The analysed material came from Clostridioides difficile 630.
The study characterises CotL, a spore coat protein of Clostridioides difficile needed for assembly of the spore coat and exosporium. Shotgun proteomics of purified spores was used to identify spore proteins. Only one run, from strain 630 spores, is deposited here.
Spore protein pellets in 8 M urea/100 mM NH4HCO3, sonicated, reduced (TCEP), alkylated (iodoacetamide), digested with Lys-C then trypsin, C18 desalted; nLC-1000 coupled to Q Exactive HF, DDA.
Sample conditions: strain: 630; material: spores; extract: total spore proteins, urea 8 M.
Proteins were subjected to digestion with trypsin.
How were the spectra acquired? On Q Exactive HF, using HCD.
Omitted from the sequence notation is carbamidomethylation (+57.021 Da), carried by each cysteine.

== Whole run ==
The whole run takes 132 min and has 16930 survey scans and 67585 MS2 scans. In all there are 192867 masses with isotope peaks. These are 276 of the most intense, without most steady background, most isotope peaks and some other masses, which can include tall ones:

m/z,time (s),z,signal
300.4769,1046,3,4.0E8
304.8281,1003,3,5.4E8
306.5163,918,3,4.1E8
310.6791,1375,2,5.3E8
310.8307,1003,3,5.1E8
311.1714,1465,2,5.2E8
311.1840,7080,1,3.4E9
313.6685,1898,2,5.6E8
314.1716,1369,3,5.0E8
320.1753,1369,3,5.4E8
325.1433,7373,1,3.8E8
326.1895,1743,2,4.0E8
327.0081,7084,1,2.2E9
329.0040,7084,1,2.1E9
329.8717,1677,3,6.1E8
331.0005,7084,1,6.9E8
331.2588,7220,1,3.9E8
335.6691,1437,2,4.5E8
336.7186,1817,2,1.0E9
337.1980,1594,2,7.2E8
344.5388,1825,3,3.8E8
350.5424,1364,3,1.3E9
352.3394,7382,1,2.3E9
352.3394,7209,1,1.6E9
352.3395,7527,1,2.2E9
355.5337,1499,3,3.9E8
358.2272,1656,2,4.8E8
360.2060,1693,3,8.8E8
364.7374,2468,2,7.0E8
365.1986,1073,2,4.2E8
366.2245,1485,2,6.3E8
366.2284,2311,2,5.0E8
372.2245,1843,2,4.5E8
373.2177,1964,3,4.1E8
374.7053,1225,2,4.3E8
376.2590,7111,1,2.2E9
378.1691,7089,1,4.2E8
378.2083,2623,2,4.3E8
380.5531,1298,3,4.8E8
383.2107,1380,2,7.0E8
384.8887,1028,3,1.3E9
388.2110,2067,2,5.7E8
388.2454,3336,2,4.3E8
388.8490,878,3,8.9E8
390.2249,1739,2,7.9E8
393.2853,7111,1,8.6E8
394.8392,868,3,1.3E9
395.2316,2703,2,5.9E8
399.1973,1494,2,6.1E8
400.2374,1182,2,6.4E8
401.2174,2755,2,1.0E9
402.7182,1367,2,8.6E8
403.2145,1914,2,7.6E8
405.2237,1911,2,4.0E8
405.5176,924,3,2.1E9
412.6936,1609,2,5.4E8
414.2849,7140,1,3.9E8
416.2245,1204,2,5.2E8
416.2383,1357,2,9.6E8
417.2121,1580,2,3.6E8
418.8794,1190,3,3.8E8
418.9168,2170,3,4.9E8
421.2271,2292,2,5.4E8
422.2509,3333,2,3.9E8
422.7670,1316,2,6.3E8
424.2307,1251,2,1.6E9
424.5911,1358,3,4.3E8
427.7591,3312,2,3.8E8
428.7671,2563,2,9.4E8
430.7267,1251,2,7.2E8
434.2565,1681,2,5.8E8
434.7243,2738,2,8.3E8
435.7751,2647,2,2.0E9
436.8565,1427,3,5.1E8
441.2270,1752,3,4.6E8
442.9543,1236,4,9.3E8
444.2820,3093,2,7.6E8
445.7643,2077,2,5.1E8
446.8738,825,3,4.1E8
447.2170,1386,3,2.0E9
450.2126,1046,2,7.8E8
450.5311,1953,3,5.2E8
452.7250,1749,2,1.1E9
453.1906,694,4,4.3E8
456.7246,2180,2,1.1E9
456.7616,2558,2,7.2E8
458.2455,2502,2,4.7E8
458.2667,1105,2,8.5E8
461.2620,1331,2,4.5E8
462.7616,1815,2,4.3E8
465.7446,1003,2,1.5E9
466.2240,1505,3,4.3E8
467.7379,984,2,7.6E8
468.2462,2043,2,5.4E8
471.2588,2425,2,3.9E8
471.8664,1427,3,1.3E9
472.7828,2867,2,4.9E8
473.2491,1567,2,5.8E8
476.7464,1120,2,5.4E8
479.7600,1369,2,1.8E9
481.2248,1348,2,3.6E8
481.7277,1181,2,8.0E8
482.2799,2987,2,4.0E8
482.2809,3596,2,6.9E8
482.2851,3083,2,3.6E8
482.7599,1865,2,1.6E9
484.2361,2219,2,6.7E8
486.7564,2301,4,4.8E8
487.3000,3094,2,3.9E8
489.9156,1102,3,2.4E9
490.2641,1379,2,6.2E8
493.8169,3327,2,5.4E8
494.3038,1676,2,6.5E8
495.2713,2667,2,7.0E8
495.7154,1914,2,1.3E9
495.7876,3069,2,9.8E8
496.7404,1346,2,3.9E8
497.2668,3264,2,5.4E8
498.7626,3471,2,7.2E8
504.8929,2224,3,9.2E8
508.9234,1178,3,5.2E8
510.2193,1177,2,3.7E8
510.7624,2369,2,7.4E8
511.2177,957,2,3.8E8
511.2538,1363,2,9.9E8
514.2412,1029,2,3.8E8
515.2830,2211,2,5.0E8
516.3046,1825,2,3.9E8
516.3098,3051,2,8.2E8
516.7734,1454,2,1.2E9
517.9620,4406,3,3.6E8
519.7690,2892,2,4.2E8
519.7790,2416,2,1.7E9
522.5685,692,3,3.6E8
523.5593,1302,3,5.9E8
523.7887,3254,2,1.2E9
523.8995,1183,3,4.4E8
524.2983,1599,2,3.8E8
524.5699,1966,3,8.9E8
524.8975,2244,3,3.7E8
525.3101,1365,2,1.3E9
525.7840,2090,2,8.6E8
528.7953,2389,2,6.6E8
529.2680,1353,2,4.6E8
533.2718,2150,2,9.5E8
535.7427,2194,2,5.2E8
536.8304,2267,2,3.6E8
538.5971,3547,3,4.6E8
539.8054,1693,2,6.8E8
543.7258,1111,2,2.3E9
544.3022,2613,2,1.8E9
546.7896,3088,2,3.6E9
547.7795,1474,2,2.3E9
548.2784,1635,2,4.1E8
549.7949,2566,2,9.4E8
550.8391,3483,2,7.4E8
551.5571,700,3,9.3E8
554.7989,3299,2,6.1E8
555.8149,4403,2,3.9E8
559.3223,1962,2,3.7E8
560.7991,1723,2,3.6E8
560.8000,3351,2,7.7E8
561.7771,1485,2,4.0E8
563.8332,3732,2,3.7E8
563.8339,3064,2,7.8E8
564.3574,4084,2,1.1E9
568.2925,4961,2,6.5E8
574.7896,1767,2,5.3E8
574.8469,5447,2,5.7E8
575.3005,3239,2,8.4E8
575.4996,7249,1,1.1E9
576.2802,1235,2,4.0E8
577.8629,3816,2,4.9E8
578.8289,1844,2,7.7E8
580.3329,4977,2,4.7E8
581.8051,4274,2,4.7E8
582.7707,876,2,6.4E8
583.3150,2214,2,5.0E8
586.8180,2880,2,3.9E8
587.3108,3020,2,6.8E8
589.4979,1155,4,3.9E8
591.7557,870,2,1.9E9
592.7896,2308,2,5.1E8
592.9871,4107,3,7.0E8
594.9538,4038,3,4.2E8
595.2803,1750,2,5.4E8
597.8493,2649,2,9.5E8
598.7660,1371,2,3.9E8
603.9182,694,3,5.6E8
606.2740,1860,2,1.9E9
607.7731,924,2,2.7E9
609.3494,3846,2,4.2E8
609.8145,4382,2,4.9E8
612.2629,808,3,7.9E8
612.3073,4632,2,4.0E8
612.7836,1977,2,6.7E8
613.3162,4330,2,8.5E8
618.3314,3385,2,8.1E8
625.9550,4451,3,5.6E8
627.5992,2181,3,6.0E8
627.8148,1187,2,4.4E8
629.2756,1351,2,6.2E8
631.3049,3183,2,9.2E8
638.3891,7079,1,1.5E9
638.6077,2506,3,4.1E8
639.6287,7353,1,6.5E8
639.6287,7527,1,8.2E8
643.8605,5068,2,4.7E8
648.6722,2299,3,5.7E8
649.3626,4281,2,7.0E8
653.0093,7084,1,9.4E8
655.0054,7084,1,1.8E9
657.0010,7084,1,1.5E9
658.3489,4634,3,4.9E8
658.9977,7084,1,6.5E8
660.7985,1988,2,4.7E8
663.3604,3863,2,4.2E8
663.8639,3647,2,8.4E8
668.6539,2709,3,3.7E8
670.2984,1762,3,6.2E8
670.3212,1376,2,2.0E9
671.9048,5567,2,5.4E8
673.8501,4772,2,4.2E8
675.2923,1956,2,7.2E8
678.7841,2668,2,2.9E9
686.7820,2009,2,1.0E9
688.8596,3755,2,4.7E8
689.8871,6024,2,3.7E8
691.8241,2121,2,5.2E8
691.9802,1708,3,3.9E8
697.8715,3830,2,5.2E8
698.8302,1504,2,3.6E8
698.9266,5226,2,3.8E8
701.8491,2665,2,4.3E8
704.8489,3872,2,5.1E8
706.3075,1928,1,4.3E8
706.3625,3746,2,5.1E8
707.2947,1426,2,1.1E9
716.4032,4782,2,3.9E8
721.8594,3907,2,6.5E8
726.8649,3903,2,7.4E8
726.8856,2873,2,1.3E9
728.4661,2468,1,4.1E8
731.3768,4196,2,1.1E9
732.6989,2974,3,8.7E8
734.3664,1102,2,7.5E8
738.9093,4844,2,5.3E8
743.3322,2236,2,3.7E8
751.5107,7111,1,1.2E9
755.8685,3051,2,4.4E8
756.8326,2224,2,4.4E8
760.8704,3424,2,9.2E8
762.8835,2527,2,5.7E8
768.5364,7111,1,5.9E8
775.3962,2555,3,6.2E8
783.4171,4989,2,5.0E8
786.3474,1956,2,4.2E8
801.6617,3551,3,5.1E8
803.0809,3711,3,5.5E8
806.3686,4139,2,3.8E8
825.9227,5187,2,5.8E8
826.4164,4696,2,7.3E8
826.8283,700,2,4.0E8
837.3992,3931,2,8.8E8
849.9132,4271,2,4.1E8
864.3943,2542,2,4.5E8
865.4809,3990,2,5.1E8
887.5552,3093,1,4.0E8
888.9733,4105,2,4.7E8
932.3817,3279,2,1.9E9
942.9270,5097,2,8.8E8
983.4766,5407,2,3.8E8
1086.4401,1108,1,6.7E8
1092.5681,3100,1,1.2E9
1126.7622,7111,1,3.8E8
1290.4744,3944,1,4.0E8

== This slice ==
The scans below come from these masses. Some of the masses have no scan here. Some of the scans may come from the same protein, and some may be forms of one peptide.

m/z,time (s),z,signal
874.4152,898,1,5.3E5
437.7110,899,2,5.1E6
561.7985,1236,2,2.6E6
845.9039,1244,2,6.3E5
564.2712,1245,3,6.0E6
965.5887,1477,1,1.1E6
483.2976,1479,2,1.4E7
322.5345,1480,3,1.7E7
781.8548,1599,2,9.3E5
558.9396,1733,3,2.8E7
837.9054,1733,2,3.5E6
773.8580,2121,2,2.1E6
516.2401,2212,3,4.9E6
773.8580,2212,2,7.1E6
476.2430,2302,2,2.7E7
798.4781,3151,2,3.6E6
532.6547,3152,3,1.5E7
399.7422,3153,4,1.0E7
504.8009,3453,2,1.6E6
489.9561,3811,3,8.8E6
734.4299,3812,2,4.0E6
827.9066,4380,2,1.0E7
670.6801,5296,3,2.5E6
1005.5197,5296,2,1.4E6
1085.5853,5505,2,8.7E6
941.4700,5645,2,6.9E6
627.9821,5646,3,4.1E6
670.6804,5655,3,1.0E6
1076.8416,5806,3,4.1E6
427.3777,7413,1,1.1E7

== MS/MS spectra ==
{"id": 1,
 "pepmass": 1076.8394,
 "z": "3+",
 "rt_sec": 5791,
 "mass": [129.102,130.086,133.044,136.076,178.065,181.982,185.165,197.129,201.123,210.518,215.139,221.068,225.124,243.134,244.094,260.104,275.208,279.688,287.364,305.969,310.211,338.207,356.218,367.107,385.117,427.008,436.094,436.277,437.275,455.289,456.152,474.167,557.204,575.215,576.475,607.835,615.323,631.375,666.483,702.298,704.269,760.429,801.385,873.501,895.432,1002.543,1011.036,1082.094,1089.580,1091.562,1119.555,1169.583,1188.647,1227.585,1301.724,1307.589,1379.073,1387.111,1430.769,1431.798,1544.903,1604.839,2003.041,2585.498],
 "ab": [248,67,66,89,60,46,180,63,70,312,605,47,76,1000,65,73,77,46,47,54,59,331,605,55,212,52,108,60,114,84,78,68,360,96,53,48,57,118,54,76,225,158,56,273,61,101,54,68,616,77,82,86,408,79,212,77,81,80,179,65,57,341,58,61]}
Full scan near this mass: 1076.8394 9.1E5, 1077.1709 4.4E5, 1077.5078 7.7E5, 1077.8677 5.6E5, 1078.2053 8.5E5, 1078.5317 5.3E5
Plausible peptides: {"ELLVCCDTGCTSSN[+0.9840]SLEIVSELENEIKK": "moderate", "ELLVCCDTGCTSSNSLEIVSELENEIKK picked at isotope +1": "very low"}
Deamidation and a 13C precursor both add about 1 Da.
Assignments (best match): y1-H2O = 129.102; y1-NH3 = 130.086; C(cam) immonium = 133.044; int. SL = 201.123; a2 = 215.139; b2-H2O = 225.124; b2 = 243.134; int. EN = 244.094; int. VC = 260.104; y2 = 275.208; b3-H2O = 338.207; b3 = 356.218; int. CCD = 436.094; b4-H2O = 437.275; b4 = 455.289; b5 = 615.323; y5 = 631.375; y6 = 760.429; y7 = 873.501; y8 = 1002.543; y18 2+ = 1011.036; y9 = 1089.580; y20 2+ = 1119.555; y10 = 1188.647; y22 2+ = 1227.585; y11 = 1301.724; y23 2+ = 1307.589; y24-NH3 2+ = 1379.073; y12 = 1430.769; y18-H2O = 2003.041

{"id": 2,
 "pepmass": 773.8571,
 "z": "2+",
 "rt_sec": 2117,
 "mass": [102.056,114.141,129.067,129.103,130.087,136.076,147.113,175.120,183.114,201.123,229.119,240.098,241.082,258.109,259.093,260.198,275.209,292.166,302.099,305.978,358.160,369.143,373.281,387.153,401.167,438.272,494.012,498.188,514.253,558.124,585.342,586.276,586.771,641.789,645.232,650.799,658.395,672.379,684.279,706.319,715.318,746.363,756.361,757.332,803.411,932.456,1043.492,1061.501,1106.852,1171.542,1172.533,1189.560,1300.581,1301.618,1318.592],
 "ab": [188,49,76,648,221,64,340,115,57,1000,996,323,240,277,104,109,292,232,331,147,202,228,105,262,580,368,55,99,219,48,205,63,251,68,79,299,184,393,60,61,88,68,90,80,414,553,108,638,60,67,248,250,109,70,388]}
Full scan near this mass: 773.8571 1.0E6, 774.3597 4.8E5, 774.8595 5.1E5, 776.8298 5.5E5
Plausible peptides: {"VEEQEEMSFYKK": "very high"}
Assignments: E immonium = 102.056; y1-H2O = 129.103; y1-NH3 = 130.087; Y immonium = 136.076; y1 = 147.113; a2 = 201.123; b2 = 229.119; int. EQ-H2O = 240.098; int. EE-H2O = 241.082; int. EQ = 258.109; int. EE = 259.093; y2 = 275.209; int. YK = 292.166; b3 = 358.160; int. EEQ-H2O = 369.143; int. EEQ = 387.153; y3 = 438.272; y4 = 585.342; y9-H2O 2+ = 586.276; y9-NH3 2+ = 586.771; y10-H2O 2+ = 650.799; y5 = 672.379; y11-H2O 2+ = 715.318; y6 = 803.411; y7 = 932.456; y8-H2O = 1043.492; y8 = 1061.501; y9-H2O = 1171.542; y9-NH3 = 1172.533; y9 = 1189.560; y10-H2O = 1300.581; y10 = 1318.592

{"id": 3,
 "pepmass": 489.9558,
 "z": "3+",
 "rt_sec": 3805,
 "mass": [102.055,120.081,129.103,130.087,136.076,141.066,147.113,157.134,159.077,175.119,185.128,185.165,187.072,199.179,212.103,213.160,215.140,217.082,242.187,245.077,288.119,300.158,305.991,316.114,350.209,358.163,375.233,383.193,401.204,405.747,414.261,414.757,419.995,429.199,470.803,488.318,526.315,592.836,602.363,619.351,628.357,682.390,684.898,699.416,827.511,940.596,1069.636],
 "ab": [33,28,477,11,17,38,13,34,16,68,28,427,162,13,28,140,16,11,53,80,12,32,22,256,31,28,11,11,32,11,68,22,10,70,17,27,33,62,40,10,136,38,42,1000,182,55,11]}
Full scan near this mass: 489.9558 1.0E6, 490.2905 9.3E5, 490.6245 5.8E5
Plausible peptides: {"VLADELKPNLSLR": "very high"}
Assignments: E immonium = 102.055; int. LA-CO = 157.134; int. AD-CO = 159.077; y1 = 175.119; int. LA = 185.128; a2 = 185.165; int. AD = 187.072; int. PN = 212.103; b2 = 213.160; int. DE-CO = 217.082; int. LK = 242.187; int. DE = 245.077; int. LAD = 300.158; int. ADE = 316.114; y6 2+ = 350.209; int. DEL = 358.163; y3 = 375.233; y7-NH3 2+ = 405.747; y7 2+ = 414.261; int. LADE = 429.199; y8 2+ = 470.803; y4 = 488.318; y9-H2O 2+ = 526.315; y10 2+ = 592.836; y5 = 602.363; y11-H2O 2+ = 619.351; y11 2+ = 628.357; y6-NH3 = 682.390; y12 2+ = 684.898; y6 = 699.416; y7 = 827.511; y8 = 940.596; y9 = 1069.636

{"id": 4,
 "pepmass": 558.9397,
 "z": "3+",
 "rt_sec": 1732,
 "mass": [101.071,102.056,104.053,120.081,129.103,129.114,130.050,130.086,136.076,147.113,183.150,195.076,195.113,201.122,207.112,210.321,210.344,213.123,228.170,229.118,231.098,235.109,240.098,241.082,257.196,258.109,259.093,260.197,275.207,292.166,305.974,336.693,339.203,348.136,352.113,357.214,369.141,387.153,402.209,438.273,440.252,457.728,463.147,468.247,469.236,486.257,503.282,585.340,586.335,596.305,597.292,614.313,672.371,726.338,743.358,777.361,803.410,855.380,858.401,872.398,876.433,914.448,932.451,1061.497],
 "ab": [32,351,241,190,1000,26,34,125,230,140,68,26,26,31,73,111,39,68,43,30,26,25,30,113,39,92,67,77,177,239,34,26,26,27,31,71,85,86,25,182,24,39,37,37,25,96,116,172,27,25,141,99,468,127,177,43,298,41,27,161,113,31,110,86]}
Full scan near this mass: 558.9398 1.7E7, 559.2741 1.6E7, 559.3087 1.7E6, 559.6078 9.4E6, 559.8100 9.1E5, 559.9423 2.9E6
Relative to scan 2, the neutral mass is about 128.10 Da heavier. Shared peaks include scan 2's y1, y2, y3, y4, y5, y6, y7 and y8. Shifted by that mass: scan 2's b2 to 357.214 (b3 here), b3 to 486.257 (b4 here).
Plausible peptides: {"KVEEQEEMSFYKK": "very high"}
Assignments: Q immonium = 101.071; E immonium = 102.056; M immonium = 104.053; F immonium = 120.081; y1-H2O = 129.103; y1-NH3 = 130.086; Y immonium = 136.076; y1 = 147.113; int. VE-CO = 201.122; int. SF-CO = 207.112; b2 = 228.170; int. VE = 229.118; int. EE-CO = 231.098; int. SF = 235.109; int. EQ-H2O = 240.098; int. EE-H2O = 241.082; y2-H2O = 257.196; int. EQ = 258.109; int. EE = 259.093; y2 = 275.207; int. YK = 292.166; y5 2+ = 336.693; b3-H2O = 339.203; b3 = 357.214; int. EEQ-H2O = 369.141; int. EEQ = 387.153; y6 2+ = 402.209; y3 = 438.273; y7-H2O 2+ = 457.728; b4-H2O = 468.247; b4-NH3 = 469.236; b4 = 486.257; y4 = 585.340; b5-H2O = 596.305; b5-NH3 = 597.292; b5 = 614.313; y5 = 672.371; b6-NH3 = 726.338; b6 = 743.358; y6 = 803.410; b7-NH3 = 855.380; b7 = 872.398; y7-H2O = 914.448; y7 = 932.451; y8 = 1061.497

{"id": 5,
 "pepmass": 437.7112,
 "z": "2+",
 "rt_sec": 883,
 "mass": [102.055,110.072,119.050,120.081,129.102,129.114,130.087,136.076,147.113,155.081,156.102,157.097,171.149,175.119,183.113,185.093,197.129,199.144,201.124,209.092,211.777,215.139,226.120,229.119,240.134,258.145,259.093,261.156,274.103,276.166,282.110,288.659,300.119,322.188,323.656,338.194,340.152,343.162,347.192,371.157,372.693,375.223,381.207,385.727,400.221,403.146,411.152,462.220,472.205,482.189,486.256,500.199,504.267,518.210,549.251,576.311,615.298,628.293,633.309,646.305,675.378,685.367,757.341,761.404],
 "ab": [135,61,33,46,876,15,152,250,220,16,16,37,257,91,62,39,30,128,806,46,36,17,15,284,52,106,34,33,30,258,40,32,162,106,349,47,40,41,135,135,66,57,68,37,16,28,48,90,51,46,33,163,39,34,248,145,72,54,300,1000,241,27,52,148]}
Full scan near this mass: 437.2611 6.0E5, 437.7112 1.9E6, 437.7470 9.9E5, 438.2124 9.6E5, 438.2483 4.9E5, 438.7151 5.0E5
Plausible peptides: {"VEPSDAEK": "high"}
Assignments: E immonium = 102.055; y1-H2O = 129.102; y1-NH3 = 130.087; y1 = 147.113; int. PS-CO = 157.097; int. PS = 185.093; a2 = 201.124; b2 = 229.119; y2-H2O = 258.145; int. SDA = 274.103; int. PSD-H2O = 282.110; int. PSD = 300.119; y6 2+ = 323.656; y3 = 347.192; int. PSDA = 371.157; int. SDAE = 403.146; y4 = 462.220; int. PSDAE = 500.199; y5 = 549.251; y6-H2O = 628.293; y6 = 646.305; y7-H2O = 757.341

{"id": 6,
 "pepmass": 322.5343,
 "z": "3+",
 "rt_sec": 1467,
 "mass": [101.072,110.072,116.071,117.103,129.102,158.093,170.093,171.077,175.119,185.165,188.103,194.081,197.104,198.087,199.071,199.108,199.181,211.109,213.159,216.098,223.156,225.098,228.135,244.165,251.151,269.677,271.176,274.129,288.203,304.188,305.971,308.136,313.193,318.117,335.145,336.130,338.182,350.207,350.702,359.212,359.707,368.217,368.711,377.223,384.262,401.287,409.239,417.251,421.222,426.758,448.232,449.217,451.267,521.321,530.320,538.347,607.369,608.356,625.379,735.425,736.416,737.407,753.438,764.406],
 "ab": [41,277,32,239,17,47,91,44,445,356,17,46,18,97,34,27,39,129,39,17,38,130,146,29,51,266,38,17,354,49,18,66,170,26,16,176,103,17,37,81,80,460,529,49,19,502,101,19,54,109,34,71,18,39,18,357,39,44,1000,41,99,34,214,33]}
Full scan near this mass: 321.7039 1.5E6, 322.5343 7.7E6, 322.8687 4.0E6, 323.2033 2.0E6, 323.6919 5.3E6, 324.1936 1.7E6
Plausible peptides: {"IVQSHLIR": "very high"}
Assignments: Q immonium = 101.072; H immonium = 110.072; y1-NH3 = 158.093; y1 = 175.119; a2 = 185.165; int. QS-CO = 188.103; int. SH-CO = 197.104; int. QS-H2O = 198.087; b2 = 213.159; int. QS = 216.098; int. HL-CO = 223.156; int. SH = 225.098; int. VQ = 228.135; int. HL = 251.151; y4 2+ = 269.677; y2-NH3 = 271.176; y2 = 288.203; y5-H2O 2+ = 304.188; y5 2+ = 313.193; int. SHL = 338.182; y6-H2O 2+ = 368.217; y6-NH3 2+ = 368.711; y6 2+ = 377.223; y3-NH3 = 384.262; y3 = 401.287; y7 2+ = 426.758; int. SHLI = 451.267; y4-NH3 = 521.321; y4 = 538.347; y5-H2O = 607.369; y5-NH3 = 608.356; y5 = 625.379; y6-H2O = 735.425; y6-NH3 = 736.416; y6 = 753.438

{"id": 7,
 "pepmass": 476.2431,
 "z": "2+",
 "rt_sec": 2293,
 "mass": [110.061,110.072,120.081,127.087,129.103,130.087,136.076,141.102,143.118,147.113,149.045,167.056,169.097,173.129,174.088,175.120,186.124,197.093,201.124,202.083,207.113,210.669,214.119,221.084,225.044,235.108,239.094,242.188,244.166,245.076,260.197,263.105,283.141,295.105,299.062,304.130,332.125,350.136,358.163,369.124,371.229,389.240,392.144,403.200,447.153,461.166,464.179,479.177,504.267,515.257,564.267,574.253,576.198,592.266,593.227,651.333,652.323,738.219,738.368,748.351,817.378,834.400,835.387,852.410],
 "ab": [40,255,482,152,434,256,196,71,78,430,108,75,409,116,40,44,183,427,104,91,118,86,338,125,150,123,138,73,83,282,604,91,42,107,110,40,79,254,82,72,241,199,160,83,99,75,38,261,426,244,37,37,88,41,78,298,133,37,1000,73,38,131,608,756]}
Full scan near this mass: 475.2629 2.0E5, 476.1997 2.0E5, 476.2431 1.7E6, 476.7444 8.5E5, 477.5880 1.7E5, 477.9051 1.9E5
Plausible peptides: {"VNSFDELK": "very high"}
Assignments: F immonium = 120.081; y1-H2O = 129.103; y1-NH3 = 130.087; y1 = 147.113; int. NS-CO = 174.088; a2 = 186.124; b2-NH3 = 197.093; int. NS = 202.083; int. SF-CO = 207.113; b2 = 214.119; int. SF = 235.108; y2-H2O = 242.188; int. DE = 245.076; y2 = 260.197; int. FD = 263.105; b3-H2O = 283.141; int. SFD-H2O = 332.125; int. SFD = 350.136; int. DEL = 358.163; y3-H2O = 371.229; y3 = 389.240; int. FDE = 392.144; int. NSFD = 464.179; int. SFDE = 479.177; y4 = 504.267; y5 = 651.333; y6 = 738.368; y7-H2O = 834.400; y7-NH3 = 835.387; y7 = 852.410

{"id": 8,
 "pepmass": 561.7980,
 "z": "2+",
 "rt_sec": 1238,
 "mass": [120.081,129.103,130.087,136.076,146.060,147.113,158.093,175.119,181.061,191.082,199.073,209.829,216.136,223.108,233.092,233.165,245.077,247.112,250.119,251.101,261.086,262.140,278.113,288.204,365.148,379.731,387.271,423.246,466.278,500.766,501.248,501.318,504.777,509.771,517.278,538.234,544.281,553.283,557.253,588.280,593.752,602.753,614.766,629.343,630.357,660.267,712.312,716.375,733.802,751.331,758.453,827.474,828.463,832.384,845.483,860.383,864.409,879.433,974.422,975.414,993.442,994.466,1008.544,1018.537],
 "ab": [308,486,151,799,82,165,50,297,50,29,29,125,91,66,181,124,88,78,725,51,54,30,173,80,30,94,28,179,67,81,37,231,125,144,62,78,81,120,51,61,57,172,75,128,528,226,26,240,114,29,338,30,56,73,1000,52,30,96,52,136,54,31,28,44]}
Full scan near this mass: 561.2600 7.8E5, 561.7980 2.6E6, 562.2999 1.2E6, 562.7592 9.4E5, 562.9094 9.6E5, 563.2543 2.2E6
Plausible peptides: {"NYSKENVLR": "very high"}
Assignments: Y immonium = 136.076; y1-NH3 = 158.093; y1 = 175.119; int. SK = 216.136; int. YS-CO = 223.108; int. YS-H2O = 233.092; a2 = 250.119; int. YS = 251.101; b2-NH3 = 261.086; b2 = 278.113; y2 = 288.204; b3 = 365.148; y6 2+ = 379.731; y3 = 387.271; y7 2+ = 423.246; y4 = 501.318; y8 2+ = 504.777; parent-NH3 2+ = 553.283; y5 = 630.357; y6 = 758.453; y7-H2O = 827.474; y7-NH3 = 828.463; y7 = 845.483; y8 = 1008.544

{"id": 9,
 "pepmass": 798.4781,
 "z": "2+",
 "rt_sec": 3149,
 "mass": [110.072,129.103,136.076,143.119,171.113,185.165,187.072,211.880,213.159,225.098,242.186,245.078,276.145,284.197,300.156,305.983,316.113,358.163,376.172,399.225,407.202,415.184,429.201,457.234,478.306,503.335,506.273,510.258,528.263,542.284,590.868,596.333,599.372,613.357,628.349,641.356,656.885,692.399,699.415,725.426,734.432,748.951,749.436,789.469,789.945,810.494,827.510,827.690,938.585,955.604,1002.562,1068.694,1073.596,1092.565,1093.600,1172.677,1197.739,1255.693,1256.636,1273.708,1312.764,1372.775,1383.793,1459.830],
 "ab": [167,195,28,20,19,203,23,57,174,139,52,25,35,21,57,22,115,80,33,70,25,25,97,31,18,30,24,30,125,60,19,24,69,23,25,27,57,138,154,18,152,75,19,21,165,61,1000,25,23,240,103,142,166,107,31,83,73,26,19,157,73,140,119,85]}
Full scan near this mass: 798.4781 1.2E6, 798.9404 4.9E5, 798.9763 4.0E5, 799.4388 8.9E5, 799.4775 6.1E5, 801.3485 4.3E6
Relative to scan 3, this peptide measures about 128.10 Da heavier. Recurring here: scan 3's b2. Shifted by that mass, divided by the ion's charge: scan 3's y3 to 503.335 (y4 here), y6 to 827.510 (y7 here), y7 to 955.604 (y8 here), y7 2+ to 478.306 (y8 2+ here), y8 to 1068.694 (y9 here).
Plausible peptides: {"VLADELKPNLSLRK": "very high"}
Assignments: y1-H2O = 129.103; a2 = 185.165; int. AD = 187.072; b2 = 213.159; int. LK = 242.186; int. DE = 245.078; b3 = 284.197; int. LAD = 300.156; int. ADE = 316.113; int. DEL = 358.163; b4 = 399.225; int. LADE = 429.201; y8 2+ = 478.306; y4 = 503.335; b5-H2O = 510.258; b5 = 528.263; y10-NH3 2+ = 590.868; y10 2+ = 599.372; a6 = 613.357; b6 = 641.356; y11 2+ = 656.885; y12 2+ = 692.399; b13 2+ = 725.426; y13 2+ = 748.951; parent-H2O 2+ = 789.469; y7-NH3 = 810.494; y7 = 827.510; y8-NH3 = 938.585; y8 = 955.604; y9 = 1068.694; y10 = 1197.739; y11 = 1312.764; y12 = 1383.793
Probably mixed in: HSVTVAGNEIILTSR (2+), giving b2 = 225.098; y9 = 1002.562; y10 = 1073.596; y12 = 1273.708; y13 = 1372.775

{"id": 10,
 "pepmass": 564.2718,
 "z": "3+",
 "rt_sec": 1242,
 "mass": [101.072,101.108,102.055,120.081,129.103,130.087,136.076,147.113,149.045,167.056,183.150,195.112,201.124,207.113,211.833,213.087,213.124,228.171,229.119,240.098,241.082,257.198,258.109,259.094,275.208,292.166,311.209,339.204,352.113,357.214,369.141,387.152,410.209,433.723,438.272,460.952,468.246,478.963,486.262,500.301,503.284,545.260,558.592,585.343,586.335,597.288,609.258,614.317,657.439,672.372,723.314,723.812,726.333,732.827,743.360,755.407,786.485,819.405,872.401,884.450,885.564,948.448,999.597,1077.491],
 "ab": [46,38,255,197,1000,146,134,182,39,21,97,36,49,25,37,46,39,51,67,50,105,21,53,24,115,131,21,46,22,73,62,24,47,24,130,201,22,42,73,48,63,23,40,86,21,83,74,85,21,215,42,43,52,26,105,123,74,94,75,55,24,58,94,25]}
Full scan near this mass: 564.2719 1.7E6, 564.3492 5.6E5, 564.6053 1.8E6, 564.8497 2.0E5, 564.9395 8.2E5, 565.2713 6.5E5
Relative to scan 4, the neutral mass is about 16.00 Da heavier. Shared peaks include scan 4's b5, b6, b7, y1, y2, y3, y4 and y5. Moved by the same mass, divided by the ion's charge: that scan's y6 to 819.405, y6 2+ to 410.209, y7 to 948.448, y8 to 1077.491.
Plausible peptides: {"KVEEQEEM[+15.9949]SFYKK": "very high"}
Assignments: Q immonium = 101.072; a1 = 101.108; E immonium = 102.055; F immonium = 120.081; y1-H2O = 129.103; y1-NH3 = 130.087; Y immonium = 136.076; y1 = 147.113; int. VE-CO = 201.124; b2 = 228.171; int. VE = 229.119; int. EQ-H2O = 240.098; int. EE-H2O = 241.082; y2-H2O = 257.198; int. EQ = 258.109; int. EE = 259.094; y2 = 275.208; int. YK = 292.166; b3-H2O = 339.204; b3 = 357.214; int. EEQ-H2O = 369.141; int. EEQ = 387.152; y6 2+ = 410.209; y3 = 438.272; b4-H2O = 468.246; b4 = 486.262; parent-NH3 3+ = 558.592; y4 = 585.343; b5-NH3 = 597.288; b5 = 614.317; y5 = 672.372; y11-H2O 2+ = 723.314; y11-NH3 2+ = 723.812; b6-NH3 = 726.333; b6 = 743.360; y6-CH4SO = 755.407; y6 = 819.405; b7 = 872.401; y7-CH4SO = 884.450; y7 = 948.448; y8 = 1077.491

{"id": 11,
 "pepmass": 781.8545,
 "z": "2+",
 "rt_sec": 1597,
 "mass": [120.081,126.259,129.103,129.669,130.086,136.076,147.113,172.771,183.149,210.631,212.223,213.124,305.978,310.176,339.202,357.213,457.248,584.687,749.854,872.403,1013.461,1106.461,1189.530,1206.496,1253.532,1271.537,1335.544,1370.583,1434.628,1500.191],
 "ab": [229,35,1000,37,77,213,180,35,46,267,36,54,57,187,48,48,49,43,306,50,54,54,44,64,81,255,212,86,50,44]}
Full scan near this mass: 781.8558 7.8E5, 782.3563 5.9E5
Relative to scan 10, the neutral mass is about 128.10 Da lighter. Recurring here: scan 10's b3, b7 and y1. Shifted by that mass: that scan's y3 to 310.176 (y2 here), y4 to 457.248 (y3 here).
Plausible peptides: {"KVEEQEEM[+15.9949]SFYK": "very high"}
Assignments: F immonium = 120.081; y1-H2O = 129.103; y1-NH3 = 130.086; Y immonium = 136.076; y1 = 147.113; y2 = 310.176; b3-H2O = 339.202; b3 = 357.213; y3 = 457.248; parent-CH4SO 2+ = 749.854; b7 = 872.403; y8-CH4SO = 1013.461; b9 = 1106.461; b10-CH4SO = 1189.530; y9 = 1206.496; b10 = 1253.532; y10-CH4SO = 1271.537; y10 = 1335.544; y11 = 1434.628

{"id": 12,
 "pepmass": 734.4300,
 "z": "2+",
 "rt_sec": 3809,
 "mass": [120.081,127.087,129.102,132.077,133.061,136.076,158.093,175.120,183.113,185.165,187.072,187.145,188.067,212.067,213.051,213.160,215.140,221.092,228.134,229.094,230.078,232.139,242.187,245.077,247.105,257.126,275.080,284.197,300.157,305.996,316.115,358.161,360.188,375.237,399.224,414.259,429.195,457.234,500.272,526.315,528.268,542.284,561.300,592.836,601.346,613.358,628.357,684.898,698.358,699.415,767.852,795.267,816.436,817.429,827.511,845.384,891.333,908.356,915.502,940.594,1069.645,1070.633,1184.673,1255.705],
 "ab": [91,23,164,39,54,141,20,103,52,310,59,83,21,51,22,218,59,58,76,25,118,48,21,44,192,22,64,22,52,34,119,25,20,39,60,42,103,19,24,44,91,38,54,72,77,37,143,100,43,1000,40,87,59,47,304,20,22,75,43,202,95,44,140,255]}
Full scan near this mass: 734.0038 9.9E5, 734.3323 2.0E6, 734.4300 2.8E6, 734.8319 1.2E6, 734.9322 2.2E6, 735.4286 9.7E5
Same neutral mass as scan 3, in a different charge state and at about the same time. Recurring here: that scan's y6, y7, y7 2+, y8, y9, y10 2+, y11 2+ and y12 2+.
Plausible peptides: {"VLADELKPNLSLR": "very high"}
Assignments: y1-NH3 = 158.093; y1 = 175.120; a2 = 185.165; int. AD = 187.072; b2 = 213.160; int. NL = 228.134; int. LK = 242.187; int. DE = 245.077; b3 = 284.197; int. LAD = 300.157; int. ADE = 316.115; int. DEL = 358.161; y3 = 375.237; b4 = 399.224; y7 2+ = 414.259; a5 = 500.272; y9-H2O 2+ = 526.315; b5 = 528.268; y10 2+ = 592.836; y11 2+ = 628.357; y12 2+ = 684.898; y6 = 699.415; y7 = 827.511; y8 = 940.594; y9 = 1069.645; y10 = 1184.673; y11 = 1255.705

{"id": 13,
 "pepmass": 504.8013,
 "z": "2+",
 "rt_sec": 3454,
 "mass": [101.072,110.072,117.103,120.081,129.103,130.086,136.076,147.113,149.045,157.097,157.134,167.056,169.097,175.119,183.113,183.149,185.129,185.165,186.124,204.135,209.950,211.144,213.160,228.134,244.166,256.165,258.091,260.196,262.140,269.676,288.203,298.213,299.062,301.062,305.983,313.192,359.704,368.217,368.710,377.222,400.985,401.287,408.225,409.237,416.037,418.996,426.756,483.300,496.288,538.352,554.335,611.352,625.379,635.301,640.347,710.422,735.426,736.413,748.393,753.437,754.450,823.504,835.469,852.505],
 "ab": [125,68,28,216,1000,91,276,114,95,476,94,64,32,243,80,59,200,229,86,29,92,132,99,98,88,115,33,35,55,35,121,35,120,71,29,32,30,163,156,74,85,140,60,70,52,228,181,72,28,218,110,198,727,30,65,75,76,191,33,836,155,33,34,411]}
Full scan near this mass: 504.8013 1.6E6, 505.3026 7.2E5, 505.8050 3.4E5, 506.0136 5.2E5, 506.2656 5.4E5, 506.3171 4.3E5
Against scan 6, this peptide measures about 43.01 Da heavier. The peaks in common include scan 6's y3, y4, y4 2+, y5, y5 2+, y6, y6 2+ and y7 2+. Shifted by that mass: scan 6's b2 to 256.165.
Plausible peptides: {"[+43.0058]-IVQSHLIR": "high"}
Assignments: Q immonium = 101.072; H immonium = 110.072; a1 = 129.103; b1 = 157.097; y1 = 175.119; int. VQ = 228.134; b2 = 256.165; y4 2+ = 269.676; y2 = 288.203; y5 2+ = 313.192; y6-H2O 2+ = 368.217; y6-NH3 2+ = 368.710; y6 2+ = 377.222; y3 = 401.287; y7 2+ = 426.756; parent-NH3 2+ = 496.288; y4 = 538.352; y5 = 625.379; y6-H2O = 735.426; y6-NH3 = 736.413; y6 = 753.437; y7 = 852.505

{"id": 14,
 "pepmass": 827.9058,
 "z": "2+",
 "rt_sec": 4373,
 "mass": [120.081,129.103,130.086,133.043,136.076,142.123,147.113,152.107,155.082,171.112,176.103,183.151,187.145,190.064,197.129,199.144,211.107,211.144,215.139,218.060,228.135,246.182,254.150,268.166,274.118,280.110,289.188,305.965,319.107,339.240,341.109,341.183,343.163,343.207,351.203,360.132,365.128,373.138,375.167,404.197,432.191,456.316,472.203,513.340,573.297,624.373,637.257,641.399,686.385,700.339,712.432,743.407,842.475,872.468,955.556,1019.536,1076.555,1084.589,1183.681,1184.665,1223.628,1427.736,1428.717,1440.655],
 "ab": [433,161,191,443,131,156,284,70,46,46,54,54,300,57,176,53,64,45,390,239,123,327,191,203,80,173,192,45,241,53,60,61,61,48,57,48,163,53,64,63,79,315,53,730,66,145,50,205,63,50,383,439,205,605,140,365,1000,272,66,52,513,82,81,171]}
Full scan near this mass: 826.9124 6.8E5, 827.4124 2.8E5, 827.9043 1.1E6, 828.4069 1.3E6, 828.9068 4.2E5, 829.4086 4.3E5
Plausible peptides: {"LTGCFGFCAQGPIVK": "very high"}
Assignments: F immonium = 120.081; y1-H2O = 129.103; y1-NH3 = 130.086; C(cam) immonium = 133.043; y1 = 147.113; int. GP = 155.082; int. PI-CO = 183.151; a2 = 187.145; int. GC-CO = 190.064; b2-H2O = 197.129; int. PI = 211.144; b2 = 215.139; int. GC = 218.060; y2 = 246.182; b3-H2O = 254.150; int. GPI = 268.166; int. TGC = 319.107; int. CAQ = 360.132; int. GCF = 365.128; a4 = 404.197; b4 = 432.191; y4 = 456.316; y5 = 513.340; y6-NH3 = 624.373; y6 = 641.399; y7 = 712.432; y8 = 872.468; y9 = 1019.536; y10 = 1076.555; y11 = 1223.628

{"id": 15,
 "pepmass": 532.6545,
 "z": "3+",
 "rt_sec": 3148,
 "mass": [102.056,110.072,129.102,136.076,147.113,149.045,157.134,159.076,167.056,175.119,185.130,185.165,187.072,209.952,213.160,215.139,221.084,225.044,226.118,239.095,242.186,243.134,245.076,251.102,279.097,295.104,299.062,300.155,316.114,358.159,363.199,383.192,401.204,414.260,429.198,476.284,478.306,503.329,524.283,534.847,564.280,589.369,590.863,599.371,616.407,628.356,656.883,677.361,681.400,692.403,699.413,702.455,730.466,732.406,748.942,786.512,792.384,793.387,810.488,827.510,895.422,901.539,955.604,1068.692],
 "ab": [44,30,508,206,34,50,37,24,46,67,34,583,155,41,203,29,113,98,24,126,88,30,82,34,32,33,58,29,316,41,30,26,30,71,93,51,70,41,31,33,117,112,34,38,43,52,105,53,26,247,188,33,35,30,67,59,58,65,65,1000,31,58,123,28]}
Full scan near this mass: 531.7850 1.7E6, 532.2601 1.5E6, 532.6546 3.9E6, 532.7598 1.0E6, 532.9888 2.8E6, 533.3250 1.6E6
The same neutral mass as scan 9, at another charge and at about the same time. Recurring here: scan 9's y7, y8, y8 2+, y9, y10 2+, y11 2+, y12 2+ and y13 2+.
Plausible peptides: {"VLADELKPNLSLRK": "very high"}
Assignments: E immonium = 102.056; y1-H2O = 129.102; y1 = 147.113; int. LA-CO = 157.134; int. AD-CO = 159.076; int. LA = 185.130; a2 = 185.165; int. AD = 187.072; b2 = 213.160; int. EL-CO = 215.139; int. LK = 242.186; int. EL = 243.134; int. DE = 245.076; int. LAD = 300.155; int. ADE = 316.114; int. DEL = 358.159; y7 2+ = 414.260; int. LADE = 429.198; y8 2+ = 478.306; y4 = 503.329; y9 2+ = 534.847; y10-NH3 2+ = 590.863; y10 2+ = 599.371; y5 = 616.407; y11 2+ = 656.883; int. PNLSLR = 681.400; y12 2+ = 692.403; y6 = 730.466; y13 2+ = 748.942; y7-NH3 = 810.488; y7 = 827.510; y8 = 955.604; y9 = 1068.692

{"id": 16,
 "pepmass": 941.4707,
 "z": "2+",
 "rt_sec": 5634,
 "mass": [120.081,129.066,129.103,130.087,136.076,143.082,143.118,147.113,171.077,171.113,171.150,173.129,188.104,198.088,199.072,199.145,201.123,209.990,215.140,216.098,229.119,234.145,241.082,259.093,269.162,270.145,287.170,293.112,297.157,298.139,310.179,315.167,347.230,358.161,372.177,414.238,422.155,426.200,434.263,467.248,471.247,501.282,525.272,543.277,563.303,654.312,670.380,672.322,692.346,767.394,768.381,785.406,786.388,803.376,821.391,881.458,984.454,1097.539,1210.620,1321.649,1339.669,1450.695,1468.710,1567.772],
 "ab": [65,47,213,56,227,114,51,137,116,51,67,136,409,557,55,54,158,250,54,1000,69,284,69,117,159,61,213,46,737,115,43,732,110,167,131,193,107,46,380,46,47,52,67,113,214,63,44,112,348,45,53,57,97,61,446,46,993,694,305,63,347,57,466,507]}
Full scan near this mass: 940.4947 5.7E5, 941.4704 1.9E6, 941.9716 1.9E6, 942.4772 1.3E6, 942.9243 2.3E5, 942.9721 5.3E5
Plausible peptides: {"NTVVEELLYEEESLSK": "very high"}
Assignments: y1-H2O = 129.103; y1-NH3 = 130.087; Y immonium = 136.076; y1 = 147.113; int. VV-CO = 171.150; int. TV-CO = 173.129; a2 = 188.104; b2-H2O = 198.088; b2-NH3 = 199.072; int. VV = 199.145; int. TV = 201.123; b2 = 216.098; int. VE = 229.119; y2 = 234.145; int. EE-H2O = 241.082; int. EE = 259.093; a3 = 287.170; int. YE = 293.112; b3-H2O = 297.157; b3-NH3 = 298.139; b3 = 315.167; y3 = 347.230; int. VEE = 358.161; int. EEL = 372.177; b4 = 414.238; int. YEE = 422.155; y4 = 434.263; int. VEEL = 471.247; b5-H2O = 525.272; b5 = 543.277; y5 = 563.303; b6-H2O = 654.312; b6 = 672.322; y6 = 692.346; b7-H2O = 767.394; b7-NH3 = 768.381; b7 = 785.406; y7-H2O = 803.376; y7 = 821.391; b8-NH3 = 881.458; y8 = 984.454; y9 = 1097.539; y10 = 1210.620; y11-H2O = 1321.649; y11 = 1339.669; y12-H2O = 1450.695; y12 = 1468.710; y13 = 1567.772

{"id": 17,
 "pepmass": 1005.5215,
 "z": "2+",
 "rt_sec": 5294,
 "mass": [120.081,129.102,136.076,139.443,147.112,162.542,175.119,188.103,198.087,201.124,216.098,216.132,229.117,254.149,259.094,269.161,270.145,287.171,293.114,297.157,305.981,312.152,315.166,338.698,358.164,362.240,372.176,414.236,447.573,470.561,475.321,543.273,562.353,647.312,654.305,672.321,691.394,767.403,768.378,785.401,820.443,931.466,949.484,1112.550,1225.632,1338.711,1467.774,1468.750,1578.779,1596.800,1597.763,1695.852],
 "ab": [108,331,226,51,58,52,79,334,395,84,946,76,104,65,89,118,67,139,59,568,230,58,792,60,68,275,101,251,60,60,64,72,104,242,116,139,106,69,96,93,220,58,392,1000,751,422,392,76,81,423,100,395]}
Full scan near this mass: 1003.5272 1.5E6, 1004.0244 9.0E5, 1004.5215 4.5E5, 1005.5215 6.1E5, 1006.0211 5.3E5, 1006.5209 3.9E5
Compared with scan 16, this peptide measures about 128.10 Da heavier. Shared peaks include that scan's b2, b3, b4, b5, b6, b7 and y1. Shifted by that mass: that scan's y2 to 362.240 (y3 here), y3 to 475.321 (y4 here), y4 to 562.353 (y5 here), y5 to 691.394 (y6 here), y6 to 820.443 (y7 here).
Plausible peptides: {"NTVVEELLYEEESLSKK": "very high"}
Assignments: y1-H2O = 129.102; Y immonium = 136.076; y1 = 147.112; a2 = 188.103; b2-H2O = 198.087; int. TV = 201.124; b2 = 216.098; int. SK = 216.132; int. VE = 229.117; int. EE = 259.094; a3 = 287.171; int. YE = 293.114; b3-H2O = 297.157; b3 = 315.166; y3 = 362.240; int. EEL = 372.176; b4 = 414.236; y4 = 475.321; b5 = 543.273; y5 = 562.353; b6-H2O = 654.305; b6 = 672.321; y6 = 691.394; b7-H2O = 767.403; b7-NH3 = 768.378; b7 = 785.401; y7 = 820.443; y8-H2O = 931.466; y8 = 949.484; y9 = 1112.550; y10 = 1225.632; y11 = 1338.711; y12 = 1467.774; y13-H2O = 1578.779; y13 = 1596.800; y14 = 1695.852

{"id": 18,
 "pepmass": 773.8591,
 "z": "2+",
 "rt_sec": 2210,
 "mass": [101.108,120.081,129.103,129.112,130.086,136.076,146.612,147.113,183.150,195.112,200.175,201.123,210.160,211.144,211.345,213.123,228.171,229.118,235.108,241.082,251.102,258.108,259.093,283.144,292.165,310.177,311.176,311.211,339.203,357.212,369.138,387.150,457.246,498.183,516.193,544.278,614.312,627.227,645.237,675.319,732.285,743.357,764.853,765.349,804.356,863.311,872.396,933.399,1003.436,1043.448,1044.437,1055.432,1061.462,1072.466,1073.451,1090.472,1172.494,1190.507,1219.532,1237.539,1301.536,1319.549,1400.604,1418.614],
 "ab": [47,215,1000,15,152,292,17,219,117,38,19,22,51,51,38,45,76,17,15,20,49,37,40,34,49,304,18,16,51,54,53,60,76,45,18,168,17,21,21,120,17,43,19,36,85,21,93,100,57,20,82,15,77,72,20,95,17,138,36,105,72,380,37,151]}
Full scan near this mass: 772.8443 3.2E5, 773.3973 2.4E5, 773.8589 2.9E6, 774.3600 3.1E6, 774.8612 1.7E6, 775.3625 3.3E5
Against scan 11, this peptide measures about 15.99 Da lighter. The peaks in common include scan 11's b3, b7, y1, y2 and y3. Moved by the same mass: scan 11's b9 to 1090.472, b10 to 1237.539, y9 to 1190.507, y10 to 1319.549, y11 to 1418.614.
Plausible peptides: {"KVEEQEEMSFYK": "very high"}
Assignments: a1 = 101.108; F immonium = 120.081; y1-H2O = 129.103; y1-NH3 = 130.086; Y immonium = 136.076; y1 = 147.113; a2 = 200.175; int. VE-CO = 201.123; b2-H2O = 210.160; b2-NH3 = 211.144; b2 = 228.171; int. VE = 229.118; int. SF = 235.108; int. EE-H2O = 241.082; int. EQ = 258.108; int. EE = 259.093; y2-H2O = 292.165; y2 = 310.177; b3-H2O = 339.203; b3 = 357.212; int. EEQ-H2O = 369.138; int. EEQ = 387.150; y3 = 457.246; int. EEQE = 516.193; y4 = 544.278; b5 = 614.312; y5 = 675.319; b6 = 743.357; parent-H2O 2+ = 764.853; parent-NH3 2+ = 765.349; y6 = 804.356; b7 = 872.396; y7 = 933.399; b8 = 1003.436; y8-H2O = 1043.448; y8-NH3 = 1044.437; y8 = 1061.462; b9-H2O = 1072.466; b9-NH3 = 1073.451; b9 = 1090.472; y9-H2O = 1172.494; y9 = 1190.507; b10-H2O = 1219.532; b10 = 1237.539; y10-H2O = 1301.536; y10 = 1319.549; b11 = 1400.604; y11 = 1418.614

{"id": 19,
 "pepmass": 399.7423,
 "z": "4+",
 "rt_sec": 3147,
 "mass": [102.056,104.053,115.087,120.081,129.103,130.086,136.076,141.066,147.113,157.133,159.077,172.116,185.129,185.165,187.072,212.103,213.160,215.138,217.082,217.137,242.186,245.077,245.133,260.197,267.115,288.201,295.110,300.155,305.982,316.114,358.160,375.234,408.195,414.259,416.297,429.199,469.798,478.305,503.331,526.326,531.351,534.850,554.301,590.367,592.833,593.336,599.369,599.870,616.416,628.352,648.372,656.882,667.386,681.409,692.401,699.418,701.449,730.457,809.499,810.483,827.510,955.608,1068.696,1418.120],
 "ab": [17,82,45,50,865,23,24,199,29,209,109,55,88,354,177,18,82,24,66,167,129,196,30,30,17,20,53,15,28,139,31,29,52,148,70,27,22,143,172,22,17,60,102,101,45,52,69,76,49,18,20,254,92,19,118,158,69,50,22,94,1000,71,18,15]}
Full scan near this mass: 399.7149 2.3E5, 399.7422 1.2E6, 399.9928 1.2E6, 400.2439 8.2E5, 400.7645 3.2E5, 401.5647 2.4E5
The same neutral mass as scan 9, in a different charge state and at about the same time. Shared peaks include scan 9's y4, y7, y8, y8 2+, y9, y10 2+, y11 2+ and y12 2+.
Plausible peptides: {"VLADELKPNLSLRK": "very high"}
Assignments: E immonium = 102.056; y1-H2O = 129.103; y1-NH3 = 130.086; y1 = 147.113; int. LA-CO = 157.133; int. AD-CO = 159.077; int. LA = 185.129; a2 = 185.165; int. AD = 187.072; int. PN = 212.103; b2 = 213.160; int. DE-CO = 217.082; int. LK = 242.186; int. DE = 245.077; int. LAD = 300.155; int. ADE = 316.114; int. DEL = 358.160; y7 2+ = 414.259; y3 = 416.297; int. LADE = 429.199; y8-NH3 2+ = 469.798; y8 2+ = 478.305; y4 = 503.331; y9 2+ = 534.850; y10-H2O 2+ = 590.367; y10 2+ = 599.369; y10 2+ isotope = 599.870; y5 = 616.416; y11-NH3 2+ = 648.372; y11 2+ = 656.882; int. PNLSLR = 681.409; y12 2+ = 692.401; y6 = 730.457; y7-H2O = 809.499; y7-NH3 = 810.483; y7 = 827.510; y8 = 955.608; y9 = 1068.696

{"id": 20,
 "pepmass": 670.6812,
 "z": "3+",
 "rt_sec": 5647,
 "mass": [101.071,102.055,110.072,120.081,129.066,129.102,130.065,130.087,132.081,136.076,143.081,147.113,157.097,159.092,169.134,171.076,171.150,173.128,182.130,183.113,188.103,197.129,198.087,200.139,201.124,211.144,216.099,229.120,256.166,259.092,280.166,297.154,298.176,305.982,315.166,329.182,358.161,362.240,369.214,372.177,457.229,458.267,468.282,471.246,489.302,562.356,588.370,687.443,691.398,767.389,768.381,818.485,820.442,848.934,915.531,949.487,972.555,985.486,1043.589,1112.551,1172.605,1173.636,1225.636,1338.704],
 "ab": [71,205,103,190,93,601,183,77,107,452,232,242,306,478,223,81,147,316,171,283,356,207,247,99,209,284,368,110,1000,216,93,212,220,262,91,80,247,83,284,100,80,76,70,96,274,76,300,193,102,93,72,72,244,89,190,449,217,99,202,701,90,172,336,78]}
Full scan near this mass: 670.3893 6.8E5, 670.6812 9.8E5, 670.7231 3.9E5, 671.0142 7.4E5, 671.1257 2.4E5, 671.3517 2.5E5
The same neutral mass as scan 17, at another charge, but 6 min later. The peaks in common include scan 17's y3, y5, y6, y7, y8, y9, y10 and y11.
Plausible peptides: {"NTVVEELLYEEESLSKK": "very high"}
Assignments: E immonium = 102.055; y1-H2O = 129.102; y1-NH3 = 130.087; Y immonium = 136.076; y1 = 147.113; a2 = 188.103; b2-H2O = 198.087; b2 = 216.099; b3-H2O = 297.154; b3 = 315.166; int. VEE = 358.161; y3 = 362.240; int. EEL = 372.177; int. VVEE = 457.229; int. VEEL = 471.246; y5 = 562.356; y6 = 691.398; b7-H2O = 767.389; b7-NH3 = 768.381; y7 = 820.442; y8 = 949.487; y9 = 1112.551; y10 = 1225.636; y11 = 1338.704
Probably mixed in: GVVIPVTAVEAGPMVVTQIK (3+), giving b2 = 157.097; b3 = 256.166; y4 = 489.302; y5 = 588.370; y6 = 687.443; y7 = 818.485; y8 = 915.531; y9 = 972.555; y10 = 1043.589

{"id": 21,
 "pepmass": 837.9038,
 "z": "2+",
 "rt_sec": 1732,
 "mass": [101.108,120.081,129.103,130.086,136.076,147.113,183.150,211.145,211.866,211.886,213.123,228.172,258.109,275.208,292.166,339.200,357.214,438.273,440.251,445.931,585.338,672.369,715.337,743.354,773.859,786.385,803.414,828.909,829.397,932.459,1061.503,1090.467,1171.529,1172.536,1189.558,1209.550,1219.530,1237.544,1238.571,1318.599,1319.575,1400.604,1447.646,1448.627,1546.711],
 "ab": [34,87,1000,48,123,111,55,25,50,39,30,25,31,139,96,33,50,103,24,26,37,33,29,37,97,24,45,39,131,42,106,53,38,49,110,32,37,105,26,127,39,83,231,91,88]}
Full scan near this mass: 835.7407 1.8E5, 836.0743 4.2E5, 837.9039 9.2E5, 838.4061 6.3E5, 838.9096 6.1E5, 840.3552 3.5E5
Same neutral mass as scan 4, at another charge and at about the same time. Recurring here: scan 4's y1, y2, y3, y4, y5, y6, y7 and y8.
Plausible peptides: {"KVEEQEEMSFYKK": "very high"}
Assignments: a1 = 101.108; F immonium = 120.081; y1-H2O = 129.103; y1-NH3 = 130.086; Y immonium = 136.076; y1 = 147.113; b2-NH3 = 211.145; b2 = 228.172; int. EQ = 258.109; y2 = 275.208; int. YK = 292.166; b3-H2O = 339.200; b3 = 357.214; y3 = 438.273; y4 = 585.338; y5 = 672.369; b6 = 743.354; y12 2+ = 773.859; y6-NH3 = 786.385; y6 = 803.414; parent-H2O 2+ = 828.909; parent-NH3 2+ = 829.397; y7 = 932.459; y8 = 1061.503; b9 = 1090.467; y9-NH3 = 1172.536; y9 = 1189.558; a10 = 1209.550; b10-H2O = 1219.530; b10 = 1237.544; y10 = 1318.599; b11 = 1400.604; y11 = 1447.646; y12 = 1546.711

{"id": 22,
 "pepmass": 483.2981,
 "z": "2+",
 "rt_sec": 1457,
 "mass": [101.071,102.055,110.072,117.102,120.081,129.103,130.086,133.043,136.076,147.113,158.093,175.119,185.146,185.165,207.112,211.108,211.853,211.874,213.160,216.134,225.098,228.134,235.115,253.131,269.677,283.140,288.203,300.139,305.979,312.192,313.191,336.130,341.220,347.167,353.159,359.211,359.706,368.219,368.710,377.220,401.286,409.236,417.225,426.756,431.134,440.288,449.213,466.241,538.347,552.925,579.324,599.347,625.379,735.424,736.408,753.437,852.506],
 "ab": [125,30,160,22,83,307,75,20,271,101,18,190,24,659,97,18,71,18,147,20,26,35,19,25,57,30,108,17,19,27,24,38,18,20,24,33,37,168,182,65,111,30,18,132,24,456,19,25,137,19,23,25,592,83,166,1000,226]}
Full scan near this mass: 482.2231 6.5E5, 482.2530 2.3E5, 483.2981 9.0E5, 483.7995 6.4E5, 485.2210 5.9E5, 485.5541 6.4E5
Same neutral mass as scan 6, in a different charge state and at about the same time. The peaks in common include that scan's y3, y4, y4 2+, y5, y5 2+, y6, y6 2+ and y7 2+.
Plausible peptides: {"IVQSHLIR": "very high"}
Assignments: Q immonium = 101.071; H immonium = 110.072; y1-NH3 = 158.093; y1 = 175.119; a2 = 185.165; b2 = 213.160; int. SH = 225.098; int. VQ = 228.134; y4 2+ = 269.677; y2 = 288.203; y5 2+ = 313.191; b3 = 341.220; int. QSH = 353.159; y6-H2O 2+ = 368.219; y6-NH3 2+ = 368.710; y6 2+ = 377.220; y3 = 401.286; y7 2+ = 426.756; int. QSHL = 466.241; y4 = 538.347; y5 = 625.379; y6-H2O = 735.424; y6-NH3 = 736.408; y6 = 753.437; y7 = 852.506

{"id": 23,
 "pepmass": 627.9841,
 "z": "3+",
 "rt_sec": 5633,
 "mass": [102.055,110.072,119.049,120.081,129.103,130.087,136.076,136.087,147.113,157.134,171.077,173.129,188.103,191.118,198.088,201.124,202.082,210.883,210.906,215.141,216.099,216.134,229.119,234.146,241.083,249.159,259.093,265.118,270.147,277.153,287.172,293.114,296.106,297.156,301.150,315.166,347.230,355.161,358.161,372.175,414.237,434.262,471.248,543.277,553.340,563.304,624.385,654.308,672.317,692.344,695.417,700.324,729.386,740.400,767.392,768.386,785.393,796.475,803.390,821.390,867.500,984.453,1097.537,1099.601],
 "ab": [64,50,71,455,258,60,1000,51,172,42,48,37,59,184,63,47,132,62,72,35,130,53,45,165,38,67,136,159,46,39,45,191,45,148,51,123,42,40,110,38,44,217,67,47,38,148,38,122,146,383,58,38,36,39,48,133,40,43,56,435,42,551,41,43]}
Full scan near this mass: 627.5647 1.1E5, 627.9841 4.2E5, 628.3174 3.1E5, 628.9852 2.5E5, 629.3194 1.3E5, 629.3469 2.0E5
Same neutral mass as scan 16, in a different charge state and at about the same time. The peaks in common include scan 16's y2, y3, y4, y5, y6, y7, y8 and y9.
Plausible peptides: {"NTVVEELLYEEESLSK": "very high"}
Assignments: E immonium = 102.055; y1-H2O = 129.103; y1-NH3 = 130.087; Y immonium = 136.076; y1 = 147.113; int. TV-CO = 173.129; a2 = 188.103; b2-H2O = 198.088; int. TV = 201.124; b2 = 216.099; y2-H2O = 216.134; int. VE = 229.119; y2 = 234.146; int. EE-H2O = 241.083; int. LY-CO = 249.159; int. EE = 259.093; int. YE-CO = 265.118; int. LY = 277.153; a3 = 287.172; int. YE = 293.114; b3-H2O = 297.156; b3 = 315.166; y3 = 347.230; int. VEE = 358.161; int. EEL = 372.175; b4 = 414.237; y4 = 434.262; int. VEEL = 471.248; b5 = 543.277; y5 = 563.304; b6-H2O = 654.308; b6 = 672.317; y6 = 692.344; b7-H2O = 767.392; b7-NH3 = 768.386; b7 = 785.393; y7-H2O = 803.390; y7 = 821.390; y8 = 984.453; y9 = 1097.537

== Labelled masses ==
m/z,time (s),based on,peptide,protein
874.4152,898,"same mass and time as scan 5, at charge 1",VEPSDAEK,"Iron-only hydrogenase,electron-transferring subunit HymB-like (Q180Q4)"
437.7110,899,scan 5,VEPSDAEK,"Iron-only hydrogenase,electron-transferring subunit HymB-like (Q180Q4)"
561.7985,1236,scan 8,NYSKENVLR,"Iron-only hydrogenase,electron-transferring subunit HymB-like (Q180Q4)"
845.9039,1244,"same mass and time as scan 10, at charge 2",KVEEQEEM[+15.9949]SFYKK,"Iron-only hydrogenase,electron-transferring subunit HymB-like (Q180Q4)"
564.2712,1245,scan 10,KVEEQEEM[+15.9949]SFYKK,"Iron-only hydrogenase,electron-transferring subunit HymB-like (Q180Q4)"
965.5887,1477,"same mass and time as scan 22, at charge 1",IVQSHLIR,"Iron-only hydrogenase,electron-transferring subunit HymB-like (Q180Q4)"
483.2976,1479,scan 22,IVQSHLIR,"Iron-only hydrogenase,electron-transferring subunit HymB-like (Q180Q4)"
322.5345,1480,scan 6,IVQSHLIR,"Iron-only hydrogenase,electron-transferring subunit HymB-like (Q180Q4)"
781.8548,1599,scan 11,KVEEQEEM[+15.9949]SFYK,"Iron-only hydrogenase,electron-transferring subunit HymB-like (Q180Q4)"
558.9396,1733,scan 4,KVEEQEEMSFYKK,"Iron-only hydrogenase,electron-transferring subunit HymB-like (Q180Q4)"
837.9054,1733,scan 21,KVEEQEEMSFYKK,"Iron-only hydrogenase,electron-transferring subunit HymB-like (Q180Q4)"
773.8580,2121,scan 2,VEEQEEMSFYKK,"Iron-only hydrogenase,electron-transferring subunit HymB-like (Q180Q4)"
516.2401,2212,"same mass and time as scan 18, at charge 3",KVEEQEEMSFYK,"Iron-only hydrogenase,electron-transferring subunit HymB-like (Q180Q4)"
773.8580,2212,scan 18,KVEEQEEMSFYK,"Iron-only hydrogenase,electron-transferring subunit HymB-like (Q180Q4)"
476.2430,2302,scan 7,VNSFDELK,"Iron-only hydrogenase,electron-transferring subunit HymB-like (Q180Q4)"
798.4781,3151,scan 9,VLADELKPNLSLRK,"Iron-only hydrogenase,electron-transferring subunit HymB-like (Q180Q4)"
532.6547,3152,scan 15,VLADELKPNLSLRK,"Iron-only hydrogenase,electron-transferring subunit HymB-like (Q180Q4)"
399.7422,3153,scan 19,VLADELKPNLSLRK,"Iron-only hydrogenase,electron-transferring subunit HymB-like (Q180Q4)"
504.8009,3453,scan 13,[+43.0058]-IVQSHLIR,"Iron-only hydrogenase,electron-transferring subunit HymB-like (Q180Q4)"
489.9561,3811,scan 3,VLADELKPNLSLR,"Iron-only hydrogenase,electron-transferring subunit HymB-like (Q180Q4)"
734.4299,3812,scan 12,VLADELKPNLSLR,"Iron-only hydrogenase,electron-transferring subunit HymB-like (Q180Q4)"
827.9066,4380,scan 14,LTGCFGFCAQGPIVK,"Iron-only hydrogenase,electron-transferring subunit HymB-like (Q180Q4)"
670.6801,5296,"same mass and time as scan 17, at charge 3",NTVVEELLYEEESLSKK,"Iron-only hydrogenase,electron-transferring subunit HymB-like (Q180Q4)"
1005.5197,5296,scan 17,NTVVEELLYEEESLSKK,"Iron-only hydrogenase,electron-transferring subunit HymB-like (Q180Q4)"
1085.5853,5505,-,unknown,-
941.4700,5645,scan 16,NTVVEELLYEEESLSK,"Iron-only hydrogenase,electron-transferring subunit HymB-like (Q180Q4)"
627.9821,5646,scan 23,NTVVEELLYEEESLSK,"Iron-only hydrogenase,electron-transferring subunit HymB-like (Q180Q4)"
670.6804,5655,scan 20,NTVVEELLYEEESLSKK,"Iron-only hydrogenase,electron-transferring subunit HymB-like (Q180Q4)"
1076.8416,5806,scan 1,ELLVCCDTGCTSSN[+0.9840]SLEIVSELENEIKK (uncertain),"Iron-only hydrogenase,electron-transferring subunit HymB-like (Q180Q4)"
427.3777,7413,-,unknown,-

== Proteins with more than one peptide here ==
- Scans 1, 2, 3, 4, 5, 6, 7, 8, 9, 10, 11, 12, 13, 14, 15, 16, 17, 18, 19, 20, 21, 22 and 23: 13 peptides of Iron-only hydrogenase,electron-transferring subunit HymB-like (CD630_34060, Q180Q4). These scans cover residues 4-34, 36-63, 74-88 and 99-143 of its 628 residues.